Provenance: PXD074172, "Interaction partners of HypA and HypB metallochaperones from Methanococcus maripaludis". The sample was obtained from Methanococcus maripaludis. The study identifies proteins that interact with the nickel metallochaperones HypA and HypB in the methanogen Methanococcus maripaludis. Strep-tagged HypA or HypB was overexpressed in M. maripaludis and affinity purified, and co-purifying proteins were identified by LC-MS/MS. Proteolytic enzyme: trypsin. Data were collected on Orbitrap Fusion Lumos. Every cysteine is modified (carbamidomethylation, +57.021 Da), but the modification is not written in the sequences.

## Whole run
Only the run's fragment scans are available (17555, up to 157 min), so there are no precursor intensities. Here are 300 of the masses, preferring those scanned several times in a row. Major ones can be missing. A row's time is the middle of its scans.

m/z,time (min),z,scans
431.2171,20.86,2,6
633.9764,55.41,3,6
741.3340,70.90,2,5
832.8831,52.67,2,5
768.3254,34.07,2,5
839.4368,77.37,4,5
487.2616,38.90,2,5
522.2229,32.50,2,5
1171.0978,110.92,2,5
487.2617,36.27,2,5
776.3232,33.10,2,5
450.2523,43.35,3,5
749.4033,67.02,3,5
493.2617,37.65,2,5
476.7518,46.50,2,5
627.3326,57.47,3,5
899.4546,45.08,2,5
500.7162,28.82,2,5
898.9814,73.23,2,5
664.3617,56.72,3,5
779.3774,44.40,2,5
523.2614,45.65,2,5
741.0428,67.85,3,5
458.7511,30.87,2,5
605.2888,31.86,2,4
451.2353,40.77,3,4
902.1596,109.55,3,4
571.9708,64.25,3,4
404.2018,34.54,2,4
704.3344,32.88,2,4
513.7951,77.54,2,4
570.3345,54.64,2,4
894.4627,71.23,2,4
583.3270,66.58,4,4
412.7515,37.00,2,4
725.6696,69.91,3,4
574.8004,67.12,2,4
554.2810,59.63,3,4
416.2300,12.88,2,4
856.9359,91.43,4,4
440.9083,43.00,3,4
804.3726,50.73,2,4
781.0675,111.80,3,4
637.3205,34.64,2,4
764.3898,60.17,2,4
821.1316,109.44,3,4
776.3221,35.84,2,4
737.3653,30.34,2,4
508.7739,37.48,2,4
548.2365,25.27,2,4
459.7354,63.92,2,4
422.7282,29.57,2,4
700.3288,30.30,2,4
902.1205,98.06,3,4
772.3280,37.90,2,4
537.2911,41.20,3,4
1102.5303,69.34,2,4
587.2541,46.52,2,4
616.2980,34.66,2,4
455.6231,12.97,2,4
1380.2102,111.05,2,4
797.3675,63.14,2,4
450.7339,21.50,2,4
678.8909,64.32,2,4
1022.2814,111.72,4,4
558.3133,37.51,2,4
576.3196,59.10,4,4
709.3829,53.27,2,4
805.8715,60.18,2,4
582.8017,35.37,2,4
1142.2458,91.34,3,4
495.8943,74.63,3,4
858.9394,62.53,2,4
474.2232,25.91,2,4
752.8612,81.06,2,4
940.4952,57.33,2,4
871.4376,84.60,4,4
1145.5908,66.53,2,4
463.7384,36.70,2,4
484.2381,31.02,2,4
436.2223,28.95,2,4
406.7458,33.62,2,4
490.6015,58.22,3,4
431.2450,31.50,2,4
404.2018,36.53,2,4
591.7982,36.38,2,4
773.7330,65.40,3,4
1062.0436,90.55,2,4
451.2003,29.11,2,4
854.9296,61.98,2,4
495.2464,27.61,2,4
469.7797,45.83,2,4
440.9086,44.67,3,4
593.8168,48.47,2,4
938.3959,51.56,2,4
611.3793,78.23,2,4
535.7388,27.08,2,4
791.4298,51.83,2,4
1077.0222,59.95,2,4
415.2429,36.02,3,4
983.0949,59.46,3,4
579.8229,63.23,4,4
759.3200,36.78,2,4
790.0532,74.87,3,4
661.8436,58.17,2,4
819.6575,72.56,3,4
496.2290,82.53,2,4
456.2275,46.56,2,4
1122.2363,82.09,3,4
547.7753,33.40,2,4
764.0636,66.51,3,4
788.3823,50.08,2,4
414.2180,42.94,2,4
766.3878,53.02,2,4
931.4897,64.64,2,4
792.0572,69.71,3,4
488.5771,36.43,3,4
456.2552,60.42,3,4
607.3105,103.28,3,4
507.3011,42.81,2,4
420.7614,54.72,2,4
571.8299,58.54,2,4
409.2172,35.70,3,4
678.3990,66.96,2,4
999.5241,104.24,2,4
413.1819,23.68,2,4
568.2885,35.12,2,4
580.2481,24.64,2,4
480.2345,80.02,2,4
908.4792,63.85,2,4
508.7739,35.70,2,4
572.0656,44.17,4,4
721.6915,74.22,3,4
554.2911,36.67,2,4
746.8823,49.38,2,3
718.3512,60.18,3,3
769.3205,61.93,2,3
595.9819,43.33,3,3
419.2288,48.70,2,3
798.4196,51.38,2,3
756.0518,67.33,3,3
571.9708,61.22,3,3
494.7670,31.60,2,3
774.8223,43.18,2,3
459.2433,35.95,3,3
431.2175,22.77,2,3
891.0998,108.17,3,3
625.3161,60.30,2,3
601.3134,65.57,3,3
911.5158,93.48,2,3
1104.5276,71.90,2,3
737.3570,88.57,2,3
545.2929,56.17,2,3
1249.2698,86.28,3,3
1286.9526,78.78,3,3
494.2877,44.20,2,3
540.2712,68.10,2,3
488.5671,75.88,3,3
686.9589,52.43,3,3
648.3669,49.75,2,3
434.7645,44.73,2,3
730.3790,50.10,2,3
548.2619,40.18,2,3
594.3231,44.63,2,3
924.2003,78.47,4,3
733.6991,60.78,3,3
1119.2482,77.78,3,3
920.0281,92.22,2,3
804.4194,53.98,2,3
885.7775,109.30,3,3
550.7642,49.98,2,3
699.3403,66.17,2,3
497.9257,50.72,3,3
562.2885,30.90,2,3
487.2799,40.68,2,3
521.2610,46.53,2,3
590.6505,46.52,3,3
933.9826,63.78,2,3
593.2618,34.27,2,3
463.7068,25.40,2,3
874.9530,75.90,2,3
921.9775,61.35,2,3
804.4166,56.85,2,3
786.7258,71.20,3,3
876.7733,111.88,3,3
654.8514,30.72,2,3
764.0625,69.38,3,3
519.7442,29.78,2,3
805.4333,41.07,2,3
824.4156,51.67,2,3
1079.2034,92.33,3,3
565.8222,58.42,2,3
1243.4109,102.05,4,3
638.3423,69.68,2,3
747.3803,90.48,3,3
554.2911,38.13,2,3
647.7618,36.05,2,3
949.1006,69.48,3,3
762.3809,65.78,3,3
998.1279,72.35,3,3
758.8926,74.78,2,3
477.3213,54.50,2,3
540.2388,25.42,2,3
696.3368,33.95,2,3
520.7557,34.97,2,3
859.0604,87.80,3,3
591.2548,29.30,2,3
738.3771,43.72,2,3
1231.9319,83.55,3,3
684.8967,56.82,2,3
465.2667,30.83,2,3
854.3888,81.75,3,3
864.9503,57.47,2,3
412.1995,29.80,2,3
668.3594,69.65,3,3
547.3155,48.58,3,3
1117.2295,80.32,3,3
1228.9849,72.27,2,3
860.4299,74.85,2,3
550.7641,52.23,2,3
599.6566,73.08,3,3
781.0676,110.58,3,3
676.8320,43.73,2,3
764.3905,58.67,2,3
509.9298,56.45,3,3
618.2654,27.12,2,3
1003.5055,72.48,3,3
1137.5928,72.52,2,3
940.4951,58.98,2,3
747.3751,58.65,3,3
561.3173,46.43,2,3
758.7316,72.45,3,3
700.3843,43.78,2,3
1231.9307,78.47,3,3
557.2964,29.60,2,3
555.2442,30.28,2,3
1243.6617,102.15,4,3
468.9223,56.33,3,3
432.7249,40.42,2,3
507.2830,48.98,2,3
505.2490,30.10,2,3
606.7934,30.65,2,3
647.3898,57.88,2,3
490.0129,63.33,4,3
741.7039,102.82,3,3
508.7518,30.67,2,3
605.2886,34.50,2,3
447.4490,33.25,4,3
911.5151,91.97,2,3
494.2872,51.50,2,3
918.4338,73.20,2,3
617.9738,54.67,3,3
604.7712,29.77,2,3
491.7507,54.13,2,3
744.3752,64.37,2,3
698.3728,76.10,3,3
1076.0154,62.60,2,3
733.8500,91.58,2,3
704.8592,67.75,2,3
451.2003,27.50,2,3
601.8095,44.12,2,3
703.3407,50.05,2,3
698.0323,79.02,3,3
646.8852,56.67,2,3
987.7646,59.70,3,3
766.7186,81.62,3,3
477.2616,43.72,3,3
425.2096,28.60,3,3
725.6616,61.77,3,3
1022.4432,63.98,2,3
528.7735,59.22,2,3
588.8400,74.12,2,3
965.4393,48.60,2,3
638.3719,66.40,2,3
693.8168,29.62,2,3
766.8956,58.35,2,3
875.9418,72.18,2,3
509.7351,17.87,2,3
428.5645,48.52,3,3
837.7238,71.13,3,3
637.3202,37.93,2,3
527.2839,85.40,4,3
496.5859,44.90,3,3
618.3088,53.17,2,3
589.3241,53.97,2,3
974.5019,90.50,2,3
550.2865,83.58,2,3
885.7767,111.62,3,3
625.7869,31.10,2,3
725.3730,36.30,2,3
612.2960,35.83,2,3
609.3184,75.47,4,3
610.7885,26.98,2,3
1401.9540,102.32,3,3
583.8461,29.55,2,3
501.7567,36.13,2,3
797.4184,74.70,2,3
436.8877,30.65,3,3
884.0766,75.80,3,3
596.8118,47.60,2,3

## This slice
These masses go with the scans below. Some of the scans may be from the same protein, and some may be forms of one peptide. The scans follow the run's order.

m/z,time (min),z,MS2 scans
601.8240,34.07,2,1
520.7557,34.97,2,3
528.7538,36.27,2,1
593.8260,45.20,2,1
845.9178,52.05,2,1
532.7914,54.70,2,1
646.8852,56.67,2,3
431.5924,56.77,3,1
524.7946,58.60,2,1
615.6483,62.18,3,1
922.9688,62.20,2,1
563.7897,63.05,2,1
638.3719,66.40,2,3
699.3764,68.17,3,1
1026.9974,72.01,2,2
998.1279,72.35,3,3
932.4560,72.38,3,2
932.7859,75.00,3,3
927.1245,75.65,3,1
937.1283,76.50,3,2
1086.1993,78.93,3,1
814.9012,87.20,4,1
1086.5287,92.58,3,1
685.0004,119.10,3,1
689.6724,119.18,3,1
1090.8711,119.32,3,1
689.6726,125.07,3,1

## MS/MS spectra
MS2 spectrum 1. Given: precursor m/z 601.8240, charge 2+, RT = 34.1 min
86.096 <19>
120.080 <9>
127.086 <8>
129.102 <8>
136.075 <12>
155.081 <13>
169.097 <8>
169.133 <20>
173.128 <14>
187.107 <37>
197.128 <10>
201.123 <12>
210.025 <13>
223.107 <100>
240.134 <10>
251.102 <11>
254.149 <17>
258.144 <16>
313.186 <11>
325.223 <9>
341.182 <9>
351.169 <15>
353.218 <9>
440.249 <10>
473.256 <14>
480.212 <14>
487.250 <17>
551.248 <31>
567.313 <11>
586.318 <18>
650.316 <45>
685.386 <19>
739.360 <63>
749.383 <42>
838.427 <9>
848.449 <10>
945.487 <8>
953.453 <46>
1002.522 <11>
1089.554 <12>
Best candidate: ISGPVVVAEGM[+15.9949]K
Chance of being right: 0.99
Annotation: y3 351.169, y4 480.212, y5 551.248, y6 650.316, y7 749.383, y8 848.449, y9^2 473.256, y10 1002.522, y11 1089.554, b2 201.123, b3 258.144, y1-H2O 129.102, y5-CH4SO 487.250, y6-CH4SO 586.318, y7-CH4SO 685.386, b3-H2O 240.134, a2 173.128, internal-GPV 254.149, internal-SGPV 341.182, internal-GPVV 353.218, L/I immonium 86.096

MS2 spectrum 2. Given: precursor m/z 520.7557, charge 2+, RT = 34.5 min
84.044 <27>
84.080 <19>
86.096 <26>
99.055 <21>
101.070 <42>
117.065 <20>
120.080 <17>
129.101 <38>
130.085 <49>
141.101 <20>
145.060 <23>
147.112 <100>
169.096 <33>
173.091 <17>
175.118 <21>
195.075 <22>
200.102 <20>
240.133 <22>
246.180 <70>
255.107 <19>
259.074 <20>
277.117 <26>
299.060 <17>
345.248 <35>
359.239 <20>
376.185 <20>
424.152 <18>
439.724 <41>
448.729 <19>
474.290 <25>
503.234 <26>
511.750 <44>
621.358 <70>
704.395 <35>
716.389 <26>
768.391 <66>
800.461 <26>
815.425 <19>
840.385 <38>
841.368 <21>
Best candidate: GSQM[+15.9949]FEVVK
Chance of being right: 0.99
Annotation: y1 147.112, y2 246.180, y3 345.248, y4 474.290, y5 621.358, y6 768.391, y7^2 448.729, b2 145.060, y1-H2O 129.101, y1-NH3 130.085, y6-CH4SO 704.395, y6-NH3^2 376.185, y7-H2O^2 439.724, b3-H2O 255.107, a2 117.065, parent-H2O^2 511.750, internal-FE 277.117, internal-M[+15.9949]FE 424.152, E-H2O immonium 84.044, K-NH3 immonium 84.080, Q immonium 101.070, F immonium 120.080

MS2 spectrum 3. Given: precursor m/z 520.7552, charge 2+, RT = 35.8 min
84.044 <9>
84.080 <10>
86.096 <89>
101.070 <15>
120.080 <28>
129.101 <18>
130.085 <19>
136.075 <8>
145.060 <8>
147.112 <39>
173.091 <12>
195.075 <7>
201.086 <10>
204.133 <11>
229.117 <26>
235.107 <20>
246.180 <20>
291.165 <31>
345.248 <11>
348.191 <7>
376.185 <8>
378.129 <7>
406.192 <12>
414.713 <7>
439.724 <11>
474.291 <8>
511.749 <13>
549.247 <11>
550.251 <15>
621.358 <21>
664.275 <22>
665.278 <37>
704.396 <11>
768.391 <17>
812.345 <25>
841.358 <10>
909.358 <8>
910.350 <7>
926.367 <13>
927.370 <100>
The same precursor as scan 2. Shared peaks include that scan's b2, y1, y2, y3, y4, y5 and y6.
Best candidate: GSQM[+15.9949]FEVVK
Chance of being right: 0.99
Annotation: y1 147.112, y2 246.180, y3 345.248, y4 474.291, y5 621.358, y6 768.391, b2 145.060, y1-H2O 129.101, y1-NH3 130.085, y6-CH4SO 704.396, y6-NH3^2 376.185, y7-H2O^2 439.724, parent-H2O^2 511.749, E-H2O immonium 84.044, K-NH3 immonium 84.080, Q immonium 101.070, F immonium 120.080

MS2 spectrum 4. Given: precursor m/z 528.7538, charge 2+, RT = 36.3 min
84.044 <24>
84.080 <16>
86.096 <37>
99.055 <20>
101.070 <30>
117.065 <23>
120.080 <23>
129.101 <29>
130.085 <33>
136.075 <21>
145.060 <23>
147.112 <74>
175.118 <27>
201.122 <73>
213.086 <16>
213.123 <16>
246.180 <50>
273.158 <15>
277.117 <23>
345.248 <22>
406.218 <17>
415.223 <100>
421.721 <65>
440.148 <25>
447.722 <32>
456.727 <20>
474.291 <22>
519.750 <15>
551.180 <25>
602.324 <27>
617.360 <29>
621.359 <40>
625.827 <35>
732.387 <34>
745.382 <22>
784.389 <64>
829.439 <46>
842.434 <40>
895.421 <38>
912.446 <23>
Relative to scan 2, this peptide measures about 16.00 Da heavier. Shared peaks include scan 2's b2, y1, y2, y3, y4 and y5. Moved by the same mass, divided by the ion's charge: scan 2's y6 to 784.389, y7^2 to 456.727.
Best candidate: GSQM[+31.9898]FEVVK
Chance of being right: 0.90
Annotation: y1 147.112, y2 246.180, y3 345.248, y4 474.291, y5 621.359, y6 784.389, y7 912.446, y7^2 456.727, b2 145.060, y1-H2O 129.101, y1-NH3 130.085, y7-NH3 895.421, y7-H2O^2 447.722, a2 117.065, parent-H2O^2 519.750, internal-M[+31.9898]FE 440.148, E-H2O immonium 84.044, K-NH3 immonium 84.080, Q immonium 101.070, F immonium 120.080

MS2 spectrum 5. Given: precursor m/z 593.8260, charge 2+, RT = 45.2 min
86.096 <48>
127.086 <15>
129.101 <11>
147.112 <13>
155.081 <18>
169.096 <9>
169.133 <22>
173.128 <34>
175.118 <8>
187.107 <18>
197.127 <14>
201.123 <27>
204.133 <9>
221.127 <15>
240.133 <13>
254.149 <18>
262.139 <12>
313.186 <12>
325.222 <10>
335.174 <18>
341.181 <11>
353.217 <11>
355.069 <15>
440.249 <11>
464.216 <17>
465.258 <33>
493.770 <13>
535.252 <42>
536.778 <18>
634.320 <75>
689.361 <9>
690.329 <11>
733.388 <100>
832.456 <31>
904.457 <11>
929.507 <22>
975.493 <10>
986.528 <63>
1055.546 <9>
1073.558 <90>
Against scan 1, the neutral mass is about 16.00 Da lighter. Recurring here: scan 1's b2. Shifted by that mass: that scan's y3 to 335.174, y4 to 464.216, y5 to 535.252, y6 to 634.320, y7 to 733.388.
Best candidate: ISGPVVVAEGMK
Chance of being right: 0.99
Annotation: y1 147.112, y3 335.174, y4 464.216, y5 535.252, y6 634.320, y7 733.388, y8 832.456, y9 929.507, y9^2 465.258, y10 986.528, y10^2 493.770, y11 1073.558, b2 201.123, y1-H2O 129.101, y11-H2O 1055.546, b3-H2O 240.133, a2 173.128, internal-GP-CO 127.086, internal-GP 155.081, internal-PV-CO 169.133, internal-PV 197.127, internal-GPV 254.149, internal-SGPV 341.181, internal-GPVV 353.217, L/I immonium 86.096

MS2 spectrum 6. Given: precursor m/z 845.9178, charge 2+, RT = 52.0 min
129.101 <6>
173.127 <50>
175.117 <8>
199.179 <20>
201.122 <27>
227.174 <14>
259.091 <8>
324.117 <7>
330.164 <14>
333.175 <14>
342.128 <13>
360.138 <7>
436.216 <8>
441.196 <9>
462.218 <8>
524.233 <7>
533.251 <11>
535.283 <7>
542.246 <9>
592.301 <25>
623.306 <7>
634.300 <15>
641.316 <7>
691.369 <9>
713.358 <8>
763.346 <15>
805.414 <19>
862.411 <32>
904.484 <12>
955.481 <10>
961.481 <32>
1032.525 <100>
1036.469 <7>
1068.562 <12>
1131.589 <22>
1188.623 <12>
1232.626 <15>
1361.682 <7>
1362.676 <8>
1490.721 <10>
Best candidate: TVEETVAVVETAEGEK
Chance of being right: 0.99
Annotation: y3 333.175, y4 462.218, y5 533.251, y6 634.300, y7 763.346, y8 862.411, y9 961.481, y10 1032.525, y11 1131.589, y12 1232.626, y13 1361.682, y14 1490.721, b2 201.122, b3 330.164, y1-H2O 129.101, b4-H2O 441.196, b5-H2O 542.246, b6-H2O 641.316, a2 173.127, internal-EE 259.091, internal-EET-H2O 342.128, internal-EET 360.138, y13 M+1 1362.676

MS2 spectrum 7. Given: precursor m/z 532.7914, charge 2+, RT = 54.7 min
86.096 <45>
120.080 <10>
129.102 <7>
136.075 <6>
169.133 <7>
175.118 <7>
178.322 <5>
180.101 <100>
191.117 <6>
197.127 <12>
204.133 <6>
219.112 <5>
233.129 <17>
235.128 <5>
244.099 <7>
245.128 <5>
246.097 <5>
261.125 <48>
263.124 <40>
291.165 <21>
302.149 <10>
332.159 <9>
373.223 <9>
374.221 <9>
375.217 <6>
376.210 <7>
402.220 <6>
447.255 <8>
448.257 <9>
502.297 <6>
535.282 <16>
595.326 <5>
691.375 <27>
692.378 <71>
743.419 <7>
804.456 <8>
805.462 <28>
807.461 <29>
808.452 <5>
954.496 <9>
Best candidate: IM[+15.9949]IPFGVSGK
Chance of being right: 0.99
Annotation: y2 204.133, y3 291.165, y5 447.255, y7 691.375, y8 804.456, b2 261.125, y1-H2O 129.102, b2-CH4SO 197.127, a2 233.129, internal-PFG 302.149, L/I immonium 86.096, F immonium 120.080

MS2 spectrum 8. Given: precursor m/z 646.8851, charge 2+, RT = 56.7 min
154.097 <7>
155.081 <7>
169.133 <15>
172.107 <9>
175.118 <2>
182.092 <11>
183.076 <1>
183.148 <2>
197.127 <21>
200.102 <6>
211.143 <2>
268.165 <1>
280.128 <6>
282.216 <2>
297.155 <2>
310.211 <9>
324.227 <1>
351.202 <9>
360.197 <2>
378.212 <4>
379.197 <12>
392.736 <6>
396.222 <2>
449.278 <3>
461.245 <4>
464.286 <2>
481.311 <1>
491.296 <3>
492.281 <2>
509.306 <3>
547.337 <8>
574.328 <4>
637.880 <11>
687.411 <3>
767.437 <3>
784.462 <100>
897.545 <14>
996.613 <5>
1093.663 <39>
Best candidate: QAPVIPLITGQR
Chance of being right: 0.99
Annotation: y1 175.118, y3 360.197, y4 461.245, y5 574.328, y6 687.411, y7 784.462, y7^2 392.736, y8 897.545, y8^2 449.278, y9 996.613, y10 1093.663, y10^2 547.337, b2 200.102, b3 297.155, b4 396.222, b5 509.306, y7-NH3 767.437, b2-H2O 182.092, b2-NH3 183.076, b3-NH3 280.128, b4-H2O 378.212, b4-NH3 379.197, b5-H2O 491.296, b5-NH3 492.281, a2 172.107, a5 481.311, parent-H2O^2 637.880, internal-PV-CO 169.133, internal-IP-CO 183.148, internal-PV 197.127, internal-IP 211.143, internal-APV 268.165, internal-PVI 310.211, internal-IPL 324.227

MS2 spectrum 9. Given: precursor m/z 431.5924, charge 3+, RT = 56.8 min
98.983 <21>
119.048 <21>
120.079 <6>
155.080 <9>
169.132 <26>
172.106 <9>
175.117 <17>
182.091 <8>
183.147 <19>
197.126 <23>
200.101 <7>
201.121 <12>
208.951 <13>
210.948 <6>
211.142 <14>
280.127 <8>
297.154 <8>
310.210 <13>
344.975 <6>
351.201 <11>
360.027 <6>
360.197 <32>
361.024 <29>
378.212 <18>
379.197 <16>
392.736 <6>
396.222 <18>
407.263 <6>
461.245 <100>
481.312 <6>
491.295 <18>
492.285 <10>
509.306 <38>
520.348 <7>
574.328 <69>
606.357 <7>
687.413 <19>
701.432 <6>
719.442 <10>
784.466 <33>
Same neutral mass as scan 8, at another charge and at about the same time. Shared peaks include scan 8's b5, y1, y3, y4, y5, y6, y7 and y7^2.
Best candidate: QAPVIPLITGQR
Chance of being right: 0.99
Annotation: y1 175.117, y3 360.197, y4 461.245, y5 574.328, y6 687.413, y7 784.466, y7^2 392.736, b2 200.101, b3 297.154, b4 396.222, b5 509.306, b6 606.357, b7 719.442, b2-H2O 182.091, b3-NH3 280.127, b4-H2O 378.212, b4-NH3 379.197, b5-H2O 491.295, b5-NH3 492.285, b7-H2O 701.432, a2 172.106, a5 481.312, internal-PV-CO 169.132, internal-IP-CO 183.147, internal-PV 197.126, internal-IP 211.142, internal-PVI 310.210, internal-PVIP 407.263, internal-PVIPL 520.348

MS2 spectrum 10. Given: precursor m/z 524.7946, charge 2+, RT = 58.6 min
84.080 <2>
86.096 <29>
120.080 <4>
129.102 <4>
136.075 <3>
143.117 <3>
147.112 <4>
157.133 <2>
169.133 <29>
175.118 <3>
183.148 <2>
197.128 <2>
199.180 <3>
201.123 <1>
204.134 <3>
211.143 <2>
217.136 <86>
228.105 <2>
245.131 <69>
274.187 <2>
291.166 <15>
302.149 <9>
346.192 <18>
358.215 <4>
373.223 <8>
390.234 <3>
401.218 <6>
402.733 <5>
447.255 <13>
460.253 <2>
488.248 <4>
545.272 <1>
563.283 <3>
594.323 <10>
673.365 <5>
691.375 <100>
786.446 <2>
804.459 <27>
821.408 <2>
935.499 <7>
Relative to scan 7, this peptide measures about 15.99 Da lighter. The peaks in common include scan 7's y2, y3, y5, y7 and y8. Shifted by that mass: scan 7's b2 to 245.131.
Best candidate: IMIPFGVSGK
Chance of being right: 0.99
Annotation: y1 147.112, y2 204.134, y3 291.166, y4 390.234, y5 447.255, y6 594.323, y7 691.375, y7^2 346.192, y8 804.459, y8^2 402.733, y9 935.499, b2 245.131, b3 358.215, y1-H2O 129.102, y7-H2O 673.365, y8-H2O 786.446, a2 217.136, internal-IP-CO 183.148, internal-IP 211.143, internal-PFG 302.149, internal-PFGV 401.218, internal-PFGVS 488.248, internal-PFGVSG 545.272, K-NH3 immonium 84.080, L/I immonium 86.096, F immonium 120.080

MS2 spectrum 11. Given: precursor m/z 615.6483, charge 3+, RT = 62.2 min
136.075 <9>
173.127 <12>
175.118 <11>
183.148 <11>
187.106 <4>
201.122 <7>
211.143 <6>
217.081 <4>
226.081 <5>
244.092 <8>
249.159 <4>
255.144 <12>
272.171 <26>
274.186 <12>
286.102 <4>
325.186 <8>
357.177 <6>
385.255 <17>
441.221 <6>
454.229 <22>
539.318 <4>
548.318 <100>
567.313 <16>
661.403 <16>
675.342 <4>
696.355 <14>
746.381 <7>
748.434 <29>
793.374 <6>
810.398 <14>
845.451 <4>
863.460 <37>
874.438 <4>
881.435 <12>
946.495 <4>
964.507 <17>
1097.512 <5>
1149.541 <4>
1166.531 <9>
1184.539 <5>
Best candidate: PLNEIENATDSIYIPR
Chance of being right: 0.99
Annotation: y1 175.118, y2 272.171, y3 385.255, y4 548.318, y5 661.403, y6 748.434, y7 863.460, y8 964.507, y15^2 874.438, b2 211.143, b3 325.186, b4 454.229, b5 567.313, b6 696.355, b7 810.398, b8 881.435, b10 1097.512, b11 1184.539, y2-NH3 255.144, y7-H2O 845.451, y8-H2O 946.495, b7-NH3 793.374, b11-H2O 1166.531, a2 183.148, a5 539.318, internal-SI-CO 173.127, internal-SI 201.122, internal-TD 217.081, internal-NE-H2O 226.081, internal-NE 244.092, internal-LNE 357.177, Y immonium 136.075

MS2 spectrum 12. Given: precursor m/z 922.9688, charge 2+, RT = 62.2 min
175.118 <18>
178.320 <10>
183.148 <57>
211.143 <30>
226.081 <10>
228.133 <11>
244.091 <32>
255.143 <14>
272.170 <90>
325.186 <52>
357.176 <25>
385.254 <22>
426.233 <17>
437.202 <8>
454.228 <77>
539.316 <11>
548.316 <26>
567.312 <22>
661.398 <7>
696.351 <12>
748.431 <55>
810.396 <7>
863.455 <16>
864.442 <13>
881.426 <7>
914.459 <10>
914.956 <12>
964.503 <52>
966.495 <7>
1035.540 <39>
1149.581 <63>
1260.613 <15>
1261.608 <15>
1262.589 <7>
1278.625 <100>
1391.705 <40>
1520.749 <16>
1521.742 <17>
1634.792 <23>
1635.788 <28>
Same neutral mass as scan 11, in a different charge state and at about the same time. The peaks in common include that scan's y1, y2, y3, y4, y5, y6, y7 and y8.
Best candidate: PLNEIENATDSIYIPR
Chance of being right: 0.99
Annotation: y1 175.118, y2 272.170, y3 385.254, y4 548.316, y5 661.398, y6 748.431, y7 863.455, y8 964.503, y9 1035.540, y10 1149.581, y11 1278.625, y12 1391.705, y13 1520.749, y14 1634.792, b2 211.143, b3 325.186, b4 454.228, b5 567.312, b6 696.351, b7 810.396, b8 881.426, y2-NH3 255.143, y11-H2O 1260.613, y11-NH3 1261.608, b4-NH3 437.202, a2 183.148, a4 426.233, a5 539.316, parent-NH3^2 914.459, internal-NE-H2O 226.081, internal-LN 228.133, internal-NE 244.091, internal-LNE 357.176, parent-NH3^2 M+1 914.956, y13 M+1 1521.742, y14 M+1 1635.788

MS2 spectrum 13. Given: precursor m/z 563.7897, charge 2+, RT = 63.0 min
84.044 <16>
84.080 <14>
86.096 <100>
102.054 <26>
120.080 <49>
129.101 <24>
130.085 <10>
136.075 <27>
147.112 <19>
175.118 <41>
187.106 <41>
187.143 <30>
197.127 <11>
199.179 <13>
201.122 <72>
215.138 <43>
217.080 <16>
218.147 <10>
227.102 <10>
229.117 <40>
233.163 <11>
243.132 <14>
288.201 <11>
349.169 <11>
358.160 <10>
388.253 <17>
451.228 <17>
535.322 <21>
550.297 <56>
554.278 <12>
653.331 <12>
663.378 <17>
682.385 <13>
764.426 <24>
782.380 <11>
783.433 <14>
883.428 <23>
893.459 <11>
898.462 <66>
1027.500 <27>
Best candidate: VEDTFFGLAK
Chance of being right: 0.99
Annotation: y1 147.112, y2 218.147, y4 388.253, y5 535.322, y6 682.385, y7 783.433, y8 898.462, y9 1027.500, b2 229.117, y1-H2O 129.101, y1-NH3 130.085, a2 201.122, internal-DT 217.080, E-H2O immonium 84.044, K-NH3 immonium 84.080, L/I immonium 86.096, E immonium 102.054, F immonium 120.080

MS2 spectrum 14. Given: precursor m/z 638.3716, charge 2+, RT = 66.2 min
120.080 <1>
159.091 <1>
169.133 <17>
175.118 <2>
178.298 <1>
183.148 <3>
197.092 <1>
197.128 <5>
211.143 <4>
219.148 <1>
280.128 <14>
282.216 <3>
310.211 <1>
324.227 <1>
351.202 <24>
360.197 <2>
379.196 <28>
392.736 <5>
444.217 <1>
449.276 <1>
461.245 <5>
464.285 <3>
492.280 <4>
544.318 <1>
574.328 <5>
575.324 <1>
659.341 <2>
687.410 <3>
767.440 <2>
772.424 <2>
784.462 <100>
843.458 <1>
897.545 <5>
Compared with scan 9, this peptide measures about 17.03 Da lighter. Recurring here: that scan's y1, y3, y4, y5, y6, y7 and y7^2. Moved by the same mass: that scan's b3 to 280.128, b4 to 379.196, b5 to 492.280.
Best candidate: [-17.0265]-QAPVIPLITGQR
Chance of being right: 0.99
Annotation: y1 175.118, y3 360.197, y4 461.245, y5 574.328, y6 687.410, y7 784.462, y7^2 392.736, y8 897.545, y8^2 449.276, b3 280.128, b4 379.196, b5 492.280, y4-NH3 444.217, y7-NH3 767.440, a4 351.202, a5 464.285, internal-PV-CO 169.133, internal-IP-CO 183.148, internal-PV 197.128, internal-IP 211.143, internal-PVI 310.211, internal-IPL 324.227

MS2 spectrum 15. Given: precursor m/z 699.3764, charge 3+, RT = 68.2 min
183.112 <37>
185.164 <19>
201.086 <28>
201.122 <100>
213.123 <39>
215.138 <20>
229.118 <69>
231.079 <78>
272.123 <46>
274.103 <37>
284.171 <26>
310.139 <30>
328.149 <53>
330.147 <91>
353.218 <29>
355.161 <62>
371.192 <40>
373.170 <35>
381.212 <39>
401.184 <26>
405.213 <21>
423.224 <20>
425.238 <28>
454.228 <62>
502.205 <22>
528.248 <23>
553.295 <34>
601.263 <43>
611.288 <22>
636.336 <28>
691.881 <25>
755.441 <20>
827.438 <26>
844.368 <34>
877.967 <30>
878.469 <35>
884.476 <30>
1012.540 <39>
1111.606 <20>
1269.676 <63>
Best candidate: EVITGDVIGTVQETASIVHK
Chance of being right: 0.90
Annotation: y2 284.171, y7 755.441, y9 1012.540, y10 1111.606, y12 1269.676, y13^2 691.881, y17^2 877.967, b2 229.118, b9 884.476, b4-H2O 425.238, a2 201.122, internal-GDV 272.123, internal-TGD 274.103, internal-TGDV 373.170, y17^2 M+1 878.469

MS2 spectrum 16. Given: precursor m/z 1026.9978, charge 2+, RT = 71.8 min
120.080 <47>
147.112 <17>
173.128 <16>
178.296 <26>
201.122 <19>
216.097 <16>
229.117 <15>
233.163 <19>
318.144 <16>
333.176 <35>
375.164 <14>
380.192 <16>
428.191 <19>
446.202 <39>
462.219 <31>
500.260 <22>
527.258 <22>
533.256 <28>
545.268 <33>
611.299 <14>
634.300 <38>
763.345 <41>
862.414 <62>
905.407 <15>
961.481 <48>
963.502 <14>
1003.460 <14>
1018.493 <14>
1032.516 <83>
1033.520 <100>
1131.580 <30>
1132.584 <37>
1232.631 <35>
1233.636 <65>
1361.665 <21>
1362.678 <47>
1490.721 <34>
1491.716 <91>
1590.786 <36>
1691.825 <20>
Against scan 6, this peptide measures about 362.16 Da heavier. Shared peaks include scan 6's y7, y8, y9, y10, y11, y12, y13 and y14.
Best candidate: AGSFTVEETVAVVETAEGEK
Chance of being right: 0.99
Annotation: y1 147.112, y3 333.176, y4 462.219, y5 533.256, y6 634.300, y7 763.345, y8 862.414, y9 961.481, y10 1032.516, y11 1131.580, y12 1232.631, y13 1361.665, y14 1490.721, b3 216.097, b5-H2O 446.202, b6-H2O 545.268, b10-H2O 1003.460, parent-NH3^2 1018.493, internal-TV-CO 173.128, internal-TV 201.122, internal-VE 229.117, F immonium 120.080, y10 M+1 1033.520, y11 M+1 1132.584

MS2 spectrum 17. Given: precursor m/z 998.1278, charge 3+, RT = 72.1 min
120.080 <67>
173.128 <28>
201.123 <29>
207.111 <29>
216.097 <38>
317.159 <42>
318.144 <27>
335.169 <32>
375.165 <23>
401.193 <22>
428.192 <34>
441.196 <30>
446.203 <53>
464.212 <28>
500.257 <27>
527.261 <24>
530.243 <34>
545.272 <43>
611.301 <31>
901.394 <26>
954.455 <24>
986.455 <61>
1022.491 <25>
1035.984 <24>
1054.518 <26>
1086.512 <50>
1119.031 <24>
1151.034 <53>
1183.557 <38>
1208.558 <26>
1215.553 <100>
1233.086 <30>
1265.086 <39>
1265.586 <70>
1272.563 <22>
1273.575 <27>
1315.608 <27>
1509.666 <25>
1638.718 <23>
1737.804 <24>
Best candidate: unidentified

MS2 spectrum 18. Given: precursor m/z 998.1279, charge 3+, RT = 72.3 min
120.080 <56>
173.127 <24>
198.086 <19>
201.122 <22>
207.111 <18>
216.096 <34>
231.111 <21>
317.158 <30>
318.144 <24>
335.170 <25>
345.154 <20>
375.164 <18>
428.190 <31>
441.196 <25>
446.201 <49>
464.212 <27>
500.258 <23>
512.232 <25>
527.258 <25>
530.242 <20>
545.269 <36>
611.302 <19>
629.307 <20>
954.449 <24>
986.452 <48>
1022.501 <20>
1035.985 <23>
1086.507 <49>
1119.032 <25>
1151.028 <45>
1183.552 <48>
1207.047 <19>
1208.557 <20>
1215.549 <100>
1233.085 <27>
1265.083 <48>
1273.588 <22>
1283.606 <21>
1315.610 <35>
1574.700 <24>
Best candidate: none found

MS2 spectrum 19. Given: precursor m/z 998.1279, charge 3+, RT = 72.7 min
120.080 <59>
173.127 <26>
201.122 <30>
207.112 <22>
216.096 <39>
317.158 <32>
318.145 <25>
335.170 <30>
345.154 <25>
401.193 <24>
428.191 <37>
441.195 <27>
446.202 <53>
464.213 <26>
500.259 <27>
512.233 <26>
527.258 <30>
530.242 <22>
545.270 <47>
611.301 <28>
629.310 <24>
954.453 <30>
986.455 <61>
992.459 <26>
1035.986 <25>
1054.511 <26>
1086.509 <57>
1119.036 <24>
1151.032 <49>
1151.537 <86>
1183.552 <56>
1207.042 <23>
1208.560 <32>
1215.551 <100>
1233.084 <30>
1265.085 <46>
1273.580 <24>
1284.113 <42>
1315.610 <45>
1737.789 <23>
Best candidate: unassigned

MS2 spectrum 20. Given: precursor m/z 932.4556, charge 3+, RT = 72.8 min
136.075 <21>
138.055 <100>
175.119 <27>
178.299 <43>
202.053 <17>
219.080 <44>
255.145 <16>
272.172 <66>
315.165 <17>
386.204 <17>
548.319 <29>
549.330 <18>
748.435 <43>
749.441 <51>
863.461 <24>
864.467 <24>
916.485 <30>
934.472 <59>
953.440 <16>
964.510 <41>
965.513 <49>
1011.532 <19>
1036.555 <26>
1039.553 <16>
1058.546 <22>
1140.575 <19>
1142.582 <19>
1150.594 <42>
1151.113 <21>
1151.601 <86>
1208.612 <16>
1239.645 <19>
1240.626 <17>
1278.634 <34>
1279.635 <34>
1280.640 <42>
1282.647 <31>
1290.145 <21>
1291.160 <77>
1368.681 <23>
Compared with scan 11, this peptide measures about 950.42 Da heavier. The peaks in common include scan 11's y1, y2, y4, y6, y7 and y8.
Best candidate: AM[+15.9949]YDGIQRPLNEIENATDSIYIPR
Chance of being right: 0.90
Annotation: y1 175.119, y2 272.172, y4 548.319, y6 748.435, y7 863.461, y8 964.510, y11 1278.634, b2 219.080, y2-NH3 255.145, y22-NH3^2 1280.640, Y immonium 136.075, y7 M+1 864.467, y8 M+1 965.513, y11 M+1 1279.635

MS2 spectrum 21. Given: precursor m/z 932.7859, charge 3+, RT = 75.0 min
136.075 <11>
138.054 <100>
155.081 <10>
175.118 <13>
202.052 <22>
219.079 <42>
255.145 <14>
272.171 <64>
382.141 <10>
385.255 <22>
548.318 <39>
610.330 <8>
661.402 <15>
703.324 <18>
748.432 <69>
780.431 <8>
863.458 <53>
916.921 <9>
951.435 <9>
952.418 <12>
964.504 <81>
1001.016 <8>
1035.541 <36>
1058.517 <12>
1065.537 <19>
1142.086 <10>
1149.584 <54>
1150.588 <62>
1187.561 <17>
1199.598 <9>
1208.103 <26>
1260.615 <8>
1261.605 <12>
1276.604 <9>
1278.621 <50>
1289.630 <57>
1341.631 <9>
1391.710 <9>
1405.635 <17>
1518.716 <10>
Compared with scan 20, this peptide measures about 0.99 Da heavier. Recurring here: scan 20's b2, y1, y2, y4, y6, y7, y8 and y11.
Best candidate: AM[+15.9949]YDGIQ[+0.9840]RPLNEIENATDSIYIPR
Chance of being right: 0.95
Annotation: y1 175.118, y2 272.171, y3 385.255, y4 548.318, y5 661.402, y6 748.432, y7 863.458, y8 964.504, y9 1035.541, y10 1149.584, y11 1278.621, y12 1391.710, y17^2 1001.016, y18^2 1065.537, y20^2 1150.588, y21^2 1208.103, y22^2 1289.630, b2 219.079, b3 382.141, b8 952.418, b11 1276.604, b12 1405.635, b12^2 703.324, b13 1518.716, b16^2 916.921, y2-NH3 255.145, y11-H2O 1260.615, y11-NH3 1261.605, y20-NH3^2 1142.086, y21-NH3^2 1199.598, b2-CH4SO 155.081, b12-CH4SO 1341.631, Y immonium 136.075

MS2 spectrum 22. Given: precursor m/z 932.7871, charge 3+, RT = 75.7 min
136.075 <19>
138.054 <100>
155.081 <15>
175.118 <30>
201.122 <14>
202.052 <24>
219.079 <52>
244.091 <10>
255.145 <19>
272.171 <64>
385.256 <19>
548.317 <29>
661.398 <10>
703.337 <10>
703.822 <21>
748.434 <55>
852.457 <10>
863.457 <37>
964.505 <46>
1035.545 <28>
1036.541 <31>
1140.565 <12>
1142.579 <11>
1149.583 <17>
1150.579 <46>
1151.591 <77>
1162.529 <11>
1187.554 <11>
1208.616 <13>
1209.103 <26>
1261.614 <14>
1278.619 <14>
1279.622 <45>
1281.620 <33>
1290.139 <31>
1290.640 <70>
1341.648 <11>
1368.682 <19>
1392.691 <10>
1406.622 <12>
Best candidate: AM[+15.9949]YDGIQRPLN[+0.9840]EIENATDSIYIPR
Chance of being right: 0.40
Close rivals: AM[+15.9949]YDGIQ[+0.9840]RPLNEIENATDSIYIPR (0.30); AM[+15.9949]YDGIQRPLNEIEN[+0.9840]ATDSIYIPR (0.10)
Annotation, assuming the first: y1 175.118, y2 272.171, y3 385.256, y4 548.317, y5 661.398, y6 748.434, y7 863.457, y8 964.505, y9 1035.545, y10 1149.583, y11 1278.619, y20^2 1150.579, b2 219.079, y2-NH3 255.145, y11-NH3 1261.614, b2-CH4SO 155.081, internal-SI 201.122, internal-EN 244.091, Y immonium 136.075, y9 M+1 1036.541

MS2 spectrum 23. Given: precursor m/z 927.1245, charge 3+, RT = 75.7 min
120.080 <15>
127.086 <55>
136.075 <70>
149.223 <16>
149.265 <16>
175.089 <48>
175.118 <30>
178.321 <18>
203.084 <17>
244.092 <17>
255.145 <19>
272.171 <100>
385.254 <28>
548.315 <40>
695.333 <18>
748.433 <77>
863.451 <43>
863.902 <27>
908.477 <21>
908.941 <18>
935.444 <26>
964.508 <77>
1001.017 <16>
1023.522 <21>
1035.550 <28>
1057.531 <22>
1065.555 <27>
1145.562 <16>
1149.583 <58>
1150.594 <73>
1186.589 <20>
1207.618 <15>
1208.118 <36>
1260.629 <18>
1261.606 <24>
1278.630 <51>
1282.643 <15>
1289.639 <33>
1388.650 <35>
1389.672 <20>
Relative to scan 20, this peptide measures about 15.99 Da lighter. Shared peaks include that scan's y1, y2, y4, y6, y7, y8 and y11. Moved by the same mass: that scan's b2 to 203.084.
Best candidate: AMYDGIQRPLNEIENATDSIYIPR
Chance of being right: 0.99
Annotation: y1 175.118, y2 272.171, y3 385.254, y4 548.315, y6 748.433, y7 863.451, y8 964.508, y9 1035.550, y10 1149.583, y11 1278.630, y17^2 1001.017, y21^2 1207.618, b2 203.084, b8 935.444, b10 1145.562, b12 1388.650, y2-NH3 255.145, y11-H2O 1260.629, y11-NH3 1261.606, b15-H2O^2 863.902, a2 175.089, internal-NE 244.092, Y immonium 136.075, y10 M+1 1150.594, y21^2 M+1 1208.118

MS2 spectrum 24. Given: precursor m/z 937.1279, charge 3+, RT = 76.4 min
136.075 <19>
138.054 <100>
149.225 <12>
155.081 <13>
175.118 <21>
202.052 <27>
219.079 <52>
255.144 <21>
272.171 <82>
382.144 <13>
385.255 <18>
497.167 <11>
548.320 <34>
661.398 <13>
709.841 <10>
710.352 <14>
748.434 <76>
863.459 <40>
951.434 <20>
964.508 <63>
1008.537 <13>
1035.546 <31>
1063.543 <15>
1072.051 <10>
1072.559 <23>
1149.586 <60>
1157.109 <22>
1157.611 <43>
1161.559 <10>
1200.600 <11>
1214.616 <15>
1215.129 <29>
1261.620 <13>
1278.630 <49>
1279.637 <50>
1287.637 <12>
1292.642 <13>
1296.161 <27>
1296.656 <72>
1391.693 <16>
Compared with scan 20, this peptide measures about 14.02 Da heavier. Shared peaks include that scan's b2, y1, y2, y4, y6, y7, y8 and y11.
Best candidate: AM[+15.9949]YDGIQRPLNE[+14.0157]IENATDSIYIPR
Chance of being right: 0.85
Annotation: y1 175.118, y2 272.171, y3 385.255, y4 548.320, y5 661.398, y6 748.434, y7 863.459, y8 964.508, y9 1035.546, y10 1149.586, y11 1278.630, y12 1391.693, y18^2 1072.051, y20^2 1157.109, y21^2 1214.616, y22^2 1296.161, b2 219.079, b3 382.144, b4 497.167, b8 951.434, b10 1161.559, b12^2 709.841, y2-NH3 255.144, y11-NH3 1261.620, y18-NH3^2 1063.543, y22-NH3^2 1287.637, b2-CH4SO 155.081, Y immonium 136.075, y18^2 M+1 1072.559, y20^2 M+1 1157.611, y11 M+1 1279.637, y22^2 M+1 1296.656

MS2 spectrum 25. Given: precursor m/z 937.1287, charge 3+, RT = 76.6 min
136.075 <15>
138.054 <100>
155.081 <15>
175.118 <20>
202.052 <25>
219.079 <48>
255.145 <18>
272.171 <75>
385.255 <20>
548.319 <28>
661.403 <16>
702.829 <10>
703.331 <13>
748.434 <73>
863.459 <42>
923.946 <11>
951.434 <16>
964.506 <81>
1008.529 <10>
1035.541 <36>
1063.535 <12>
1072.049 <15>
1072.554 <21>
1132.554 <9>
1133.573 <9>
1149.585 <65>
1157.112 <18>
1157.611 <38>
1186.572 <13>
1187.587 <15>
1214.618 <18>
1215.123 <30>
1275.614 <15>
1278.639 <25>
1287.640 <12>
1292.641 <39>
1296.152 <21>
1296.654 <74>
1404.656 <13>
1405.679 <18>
The same precursor as scan 24 and at about the same time. A modification may sit on another residue here, which would move the fragments between the two sites. Recurring here: scan 24's y7, y8, y9, y10, y18^2, y20^2, y21^2 and y22^2.
Best candidate: AM[+15.9949]YDGIQRPLNEIE[+14.0157]NATDSIYIPR
Chance of being right: 0.90
Annotation: y1 175.118, y2 272.171, y3 385.255, y4 548.319, y5 661.403, y6 748.434, y7 863.459, y8 964.506, y9 1035.541, y10 1149.585, y11 1292.641, y18^2 1072.049, y20^2 1157.112, y21^2 1214.618, y22^2 1296.152, b2 219.079, b8 951.434, b11 1275.614, b12 1404.656, b12^2 702.829, y2-NH3 255.145, y10-NH3 1132.554, y18-NH3^2 1063.535, y22-NH3^2 1287.640, b2-CH4SO 155.081, Y immonium 136.075, b12^2 M+1 703.331, y18^2 M+1 1072.554, y20^2 M+1 1157.611, y21^2 M+1 1215.123

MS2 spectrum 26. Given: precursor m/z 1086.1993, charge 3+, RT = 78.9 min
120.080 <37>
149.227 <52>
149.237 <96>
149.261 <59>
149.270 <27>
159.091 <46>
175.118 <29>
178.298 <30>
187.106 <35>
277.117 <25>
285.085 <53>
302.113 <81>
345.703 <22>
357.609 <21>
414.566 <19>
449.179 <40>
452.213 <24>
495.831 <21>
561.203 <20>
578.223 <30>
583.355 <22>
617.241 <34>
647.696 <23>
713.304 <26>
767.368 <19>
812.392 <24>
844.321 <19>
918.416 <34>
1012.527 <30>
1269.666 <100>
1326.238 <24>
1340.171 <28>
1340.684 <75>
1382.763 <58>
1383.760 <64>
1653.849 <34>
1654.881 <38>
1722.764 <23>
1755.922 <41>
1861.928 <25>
Best candidate: WDFEPTAAAGDEVITGDVIGTVQETASIVHK
Chance of being right: 0.90
Annotation: y5 583.355, y9 1012.527, y12 1269.666, y13 1382.763, y16 1653.849, y27^2 1340.171, b2 302.113, b3 449.179, b4 578.223, b8 918.416, F immonium 120.080, W immonium 159.091, y27^2 M+1 1340.684, y13 M+1 1383.760

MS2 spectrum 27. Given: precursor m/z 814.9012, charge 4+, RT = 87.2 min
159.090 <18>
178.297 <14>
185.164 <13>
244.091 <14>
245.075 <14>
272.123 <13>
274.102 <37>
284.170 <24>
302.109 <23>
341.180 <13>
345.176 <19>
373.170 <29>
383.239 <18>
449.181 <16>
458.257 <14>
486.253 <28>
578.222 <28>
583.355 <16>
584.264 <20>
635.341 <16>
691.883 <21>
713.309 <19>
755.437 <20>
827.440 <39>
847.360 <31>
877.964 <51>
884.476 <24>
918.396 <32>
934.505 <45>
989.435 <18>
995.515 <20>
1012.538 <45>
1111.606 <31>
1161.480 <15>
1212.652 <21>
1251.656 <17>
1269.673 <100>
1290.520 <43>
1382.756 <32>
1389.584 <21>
The same neutral mass as scan 26, at another charge, but 8 min later. The peaks in common include scan 26's b2, b3, b4, b8, y5, y9, y12 and y13.
Best candidate: WDFEPTAAAGDEVITGDVIGTVQETASIVHK
Chance of being right: 0.99
Annotation: y2 284.170, y3 383.239, y5 583.355, y7 755.437, y8 884.476, y9 1012.538, y10 1111.606, y11 1212.652, y12 1269.673, y12^2 635.341, y13 1382.756, y13^2 691.883, y16^2 827.440, y17^2 877.964, y18^2 934.505, b2 302.109, b3 449.181, b4 578.222, b7 847.360, b8 918.396, b9 989.435, b11 1161.480, b12 1290.520, b13 1389.584, y9-NH3 995.515, y12-H2O 1251.656, internal-AGD 244.091, internal-DE 245.075, internal-GDV 272.123, internal-TGD 274.102, internal-PTAA 341.180, internal-TGDV 373.170, W immonium 159.090

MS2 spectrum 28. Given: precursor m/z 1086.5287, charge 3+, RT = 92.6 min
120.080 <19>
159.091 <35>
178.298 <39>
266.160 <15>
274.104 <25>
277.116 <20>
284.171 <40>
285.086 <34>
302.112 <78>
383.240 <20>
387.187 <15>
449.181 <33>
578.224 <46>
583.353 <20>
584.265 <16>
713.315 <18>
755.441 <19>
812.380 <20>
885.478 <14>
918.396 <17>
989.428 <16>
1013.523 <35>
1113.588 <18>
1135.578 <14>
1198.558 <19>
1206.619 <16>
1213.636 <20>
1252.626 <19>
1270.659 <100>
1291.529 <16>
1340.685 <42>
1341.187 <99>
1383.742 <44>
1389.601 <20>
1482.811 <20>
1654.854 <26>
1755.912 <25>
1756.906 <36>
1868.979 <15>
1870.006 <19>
Relative to scan 26, the neutral mass is about 0.99 Da heavier. Recurring here: scan 26's b2, b3, b4, b8 and y5. Moved by the same mass, divided by the ion's charge: scan 26's y9 to 1013.523, y12 to 1270.659, y13 to 1383.742, y16 to 1654.854, y27^2 to 1340.685.
Best candidate: WDFEPTAAAGDEVITGDVIGTVQ[+0.9840]ETASIVHK
Chance of being right: 0.85
Annotation: y2 284.171, y3 383.240, y5 583.353, y7 755.441, y9 1013.523, y11 1213.636, y12 1270.659, y13 1383.742, y14 1482.811, y16 1654.854, y17 1755.912, y18 1868.979, y27^2 1340.685, b2 302.112, b3 449.181, b4 578.224, b8 918.396, b9 989.428, b13 1389.601, y2-H2O 266.160, internal-TGD 274.104, internal-FE 277.116, internal-ITGD 387.187, F immonium 120.080, W immonium 159.091, y27^2 M+1 1341.187, y17 M+1 1756.906

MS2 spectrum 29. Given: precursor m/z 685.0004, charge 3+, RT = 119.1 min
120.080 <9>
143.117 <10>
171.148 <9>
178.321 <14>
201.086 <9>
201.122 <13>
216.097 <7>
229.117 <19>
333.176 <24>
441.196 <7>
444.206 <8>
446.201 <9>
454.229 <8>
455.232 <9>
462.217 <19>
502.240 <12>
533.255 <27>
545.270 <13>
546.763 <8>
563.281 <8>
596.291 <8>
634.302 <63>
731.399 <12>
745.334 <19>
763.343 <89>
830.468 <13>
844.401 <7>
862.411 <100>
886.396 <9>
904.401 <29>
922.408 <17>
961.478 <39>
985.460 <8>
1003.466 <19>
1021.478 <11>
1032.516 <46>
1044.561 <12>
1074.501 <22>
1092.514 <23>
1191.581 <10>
Same neutral mass as scan 16, in a different charge state, but 47 min later. Recurring here: scan 16's y3, y4, y5, y6, y7, y8, y9 and y10.
Best candidate: AGSFTVEETVAVVETAEGEK
Chance of being right: 0.99
Annotation: y3 333.176, y4 462.217, y5 533.255, y6 634.302, y7 763.343, y8 862.411, y9 961.478, y10 1032.516, b3 216.097, b6 563.281, b9 922.408, b10 1021.478, b11 1092.514, b12 1191.581, y4-H2O 444.206, y7-H2O 745.334, y8-H2O 844.401, b5-H2O 446.201, b6-H2O 545.270, b9-H2O 904.401, b10-H2O 1003.466, b11-H2O 1074.501, internal-AE 201.086, internal-TV 201.122, internal-VE 229.117, F immonium 120.080

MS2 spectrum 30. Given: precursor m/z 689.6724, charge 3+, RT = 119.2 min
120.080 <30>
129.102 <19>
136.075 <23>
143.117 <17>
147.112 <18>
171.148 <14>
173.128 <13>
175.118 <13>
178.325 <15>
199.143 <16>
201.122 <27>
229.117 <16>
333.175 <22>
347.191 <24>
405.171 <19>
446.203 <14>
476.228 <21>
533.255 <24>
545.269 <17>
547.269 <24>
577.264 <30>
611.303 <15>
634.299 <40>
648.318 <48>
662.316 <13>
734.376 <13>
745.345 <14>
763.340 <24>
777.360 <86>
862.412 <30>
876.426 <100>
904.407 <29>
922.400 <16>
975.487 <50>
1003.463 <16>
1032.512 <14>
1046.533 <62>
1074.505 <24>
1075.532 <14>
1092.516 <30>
Best candidate: AGSFTVEETVAVVETAE[+14.0157]GEK
Chance of being right: 0.45
Close rivals: AGSFTVEETVAVVETAEGE[+14.0157]K (0.40)
Annotation, assuming the first: y1 147.112, y3 333.175, y4 476.228, y5 547.269, y6 648.318, y7 777.360, y8 876.426, y9 975.487, y10 1046.533, b9 922.400, b11 1092.516, y1-H2O 129.102, b5-H2O 446.203, b6-H2O 545.269, b9-H2O 904.407, b10-H2O 1003.463, b11-H2O 1074.505, internal-VV-CO 171.148, internal-TV-CO 173.128, internal-VV 199.143, internal-TV 201.122, internal-VE 229.117, F immonium 120.080

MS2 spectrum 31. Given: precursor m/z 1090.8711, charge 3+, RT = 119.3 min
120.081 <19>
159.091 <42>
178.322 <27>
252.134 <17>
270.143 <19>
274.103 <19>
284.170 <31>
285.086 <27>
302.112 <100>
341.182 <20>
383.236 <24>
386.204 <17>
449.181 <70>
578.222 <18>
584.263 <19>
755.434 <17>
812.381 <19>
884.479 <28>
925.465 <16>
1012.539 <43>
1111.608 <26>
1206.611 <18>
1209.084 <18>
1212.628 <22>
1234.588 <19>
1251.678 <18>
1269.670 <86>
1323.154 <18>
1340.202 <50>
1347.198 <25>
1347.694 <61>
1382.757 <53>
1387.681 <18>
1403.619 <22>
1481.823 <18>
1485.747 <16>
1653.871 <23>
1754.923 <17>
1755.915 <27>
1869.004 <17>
Best candidate: unassigned

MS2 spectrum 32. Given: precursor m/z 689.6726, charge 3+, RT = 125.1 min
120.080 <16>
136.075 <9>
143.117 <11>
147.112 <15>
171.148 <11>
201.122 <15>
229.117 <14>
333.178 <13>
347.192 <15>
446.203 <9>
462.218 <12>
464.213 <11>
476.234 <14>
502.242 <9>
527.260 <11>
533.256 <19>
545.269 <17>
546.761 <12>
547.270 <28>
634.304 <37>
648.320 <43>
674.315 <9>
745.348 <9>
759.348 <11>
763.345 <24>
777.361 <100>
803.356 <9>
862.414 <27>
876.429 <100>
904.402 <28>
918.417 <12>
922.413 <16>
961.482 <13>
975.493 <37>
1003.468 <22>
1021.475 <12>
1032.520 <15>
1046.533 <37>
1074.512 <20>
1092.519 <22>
Best candidate: AGSFTVEETVAVVETAEGE[+14.0157]K
Chance of being right: 0.40
Close rivals: AGSFTVEETVAVVETAE[+14.0157]GEK (0.25); AGSFTVEETVAVVE[+14.0157]TAEGEK (0.25)
Annotation, assuming the first: y1 147.112, y3 347.192, y4 476.234, y5 547.270, y6 648.320, y7 777.361, y8 876.429, y9 975.493, y10 1046.533, b5 464.213, b9 922.413, b10 1021.475, b11 1092.519, y7-H2O 759.348, b5-H2O 446.203, b6-H2O 545.269, b7-H2O 674.315, b8-H2O 803.356, b9-H2O 904.402, b10-H2O 1003.468, b11-H2O 1074.512, internal-TV 201.122, internal-VE 229.117, F immonium 120.080

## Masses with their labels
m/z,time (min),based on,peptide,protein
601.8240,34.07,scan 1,ISGPVVVAEGM[+15.9949]K,atpA
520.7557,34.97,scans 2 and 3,GSQM[+15.9949]FEVVK,atpA
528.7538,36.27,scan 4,GSQM[+31.9898]FEVVK,atpA
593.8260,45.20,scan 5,ISGPVVVAEGMK,atpA
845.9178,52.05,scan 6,TVEETVAVVETAEGEK,atpA
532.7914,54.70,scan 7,IM[+15.9949]IPFGVSGK,atpA
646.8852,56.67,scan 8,QAPVIPLITGQR,atpA
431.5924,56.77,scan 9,QAPVIPLITGQR,atpA
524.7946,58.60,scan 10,IMIPFGVSGK,atpA
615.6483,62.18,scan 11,PLNEIENATDSIYIPR,atpA
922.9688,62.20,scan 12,PLNEIENATDSIYIPR,atpA
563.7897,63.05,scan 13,VEDTFFGLAK,atpA
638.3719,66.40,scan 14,[-17.0265]-QAPVIPLITGQR,atpA
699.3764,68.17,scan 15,EVITGDVIGTVQETASIVHK,atpA
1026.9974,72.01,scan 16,AGSFTVEETVAVVETAEGEK,atpA
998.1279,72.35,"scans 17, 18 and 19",not assigned,-
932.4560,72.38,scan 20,AM[+15.9949]YDGIQRPLNEIENATDSIYIPR,atpA
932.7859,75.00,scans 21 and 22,AM[+15.9949]YDGIQ[+0.9840]RPLNEIENATDSIYIPR,atpA
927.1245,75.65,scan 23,AMYDGIQRPLNEIENATDSIYIPR,atpA
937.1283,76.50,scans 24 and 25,AM[+15.9949]YDGIQRPLNEIE[+14.0157]NATDSIYIPR,atpA
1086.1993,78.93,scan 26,WDFEPTAAAGDEVITGDVIGTVQETASIVHK,atpA
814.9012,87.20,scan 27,WDFEPTAAAGDEVITGDVIGTVQETASIVHK,atpA
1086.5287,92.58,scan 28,WDFEPTAAAGDEVITGDVIGTVQ[+0.9840]ETASIVHK,atpA
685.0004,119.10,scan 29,AGSFTVEETVAVVETAEGEK,atpA
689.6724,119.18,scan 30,AGSFTVEETVAVVETAE[+14.0157]GEK (site uncertain),atpA
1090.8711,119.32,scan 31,not assigned,-
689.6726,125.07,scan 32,AGSFTVEETVAVVETAEGE[+14.0157]K (site uncertain),atpA

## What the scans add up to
- Scans 1, 2, 3, 4, 5, 6, 7, 8, 9, 10, 11, 12, 13, 14, 15, 16, 20, 21, 22, 23, 24, 25, 26, 27, 28, 29, 30 and 32: 11 peptides of A-type ATP synthase subunit A (atpA, Q6LYE7). These scans cover residues 9-29, 82-105, 118-158, 164-183 and 203-224 of its 586 residues.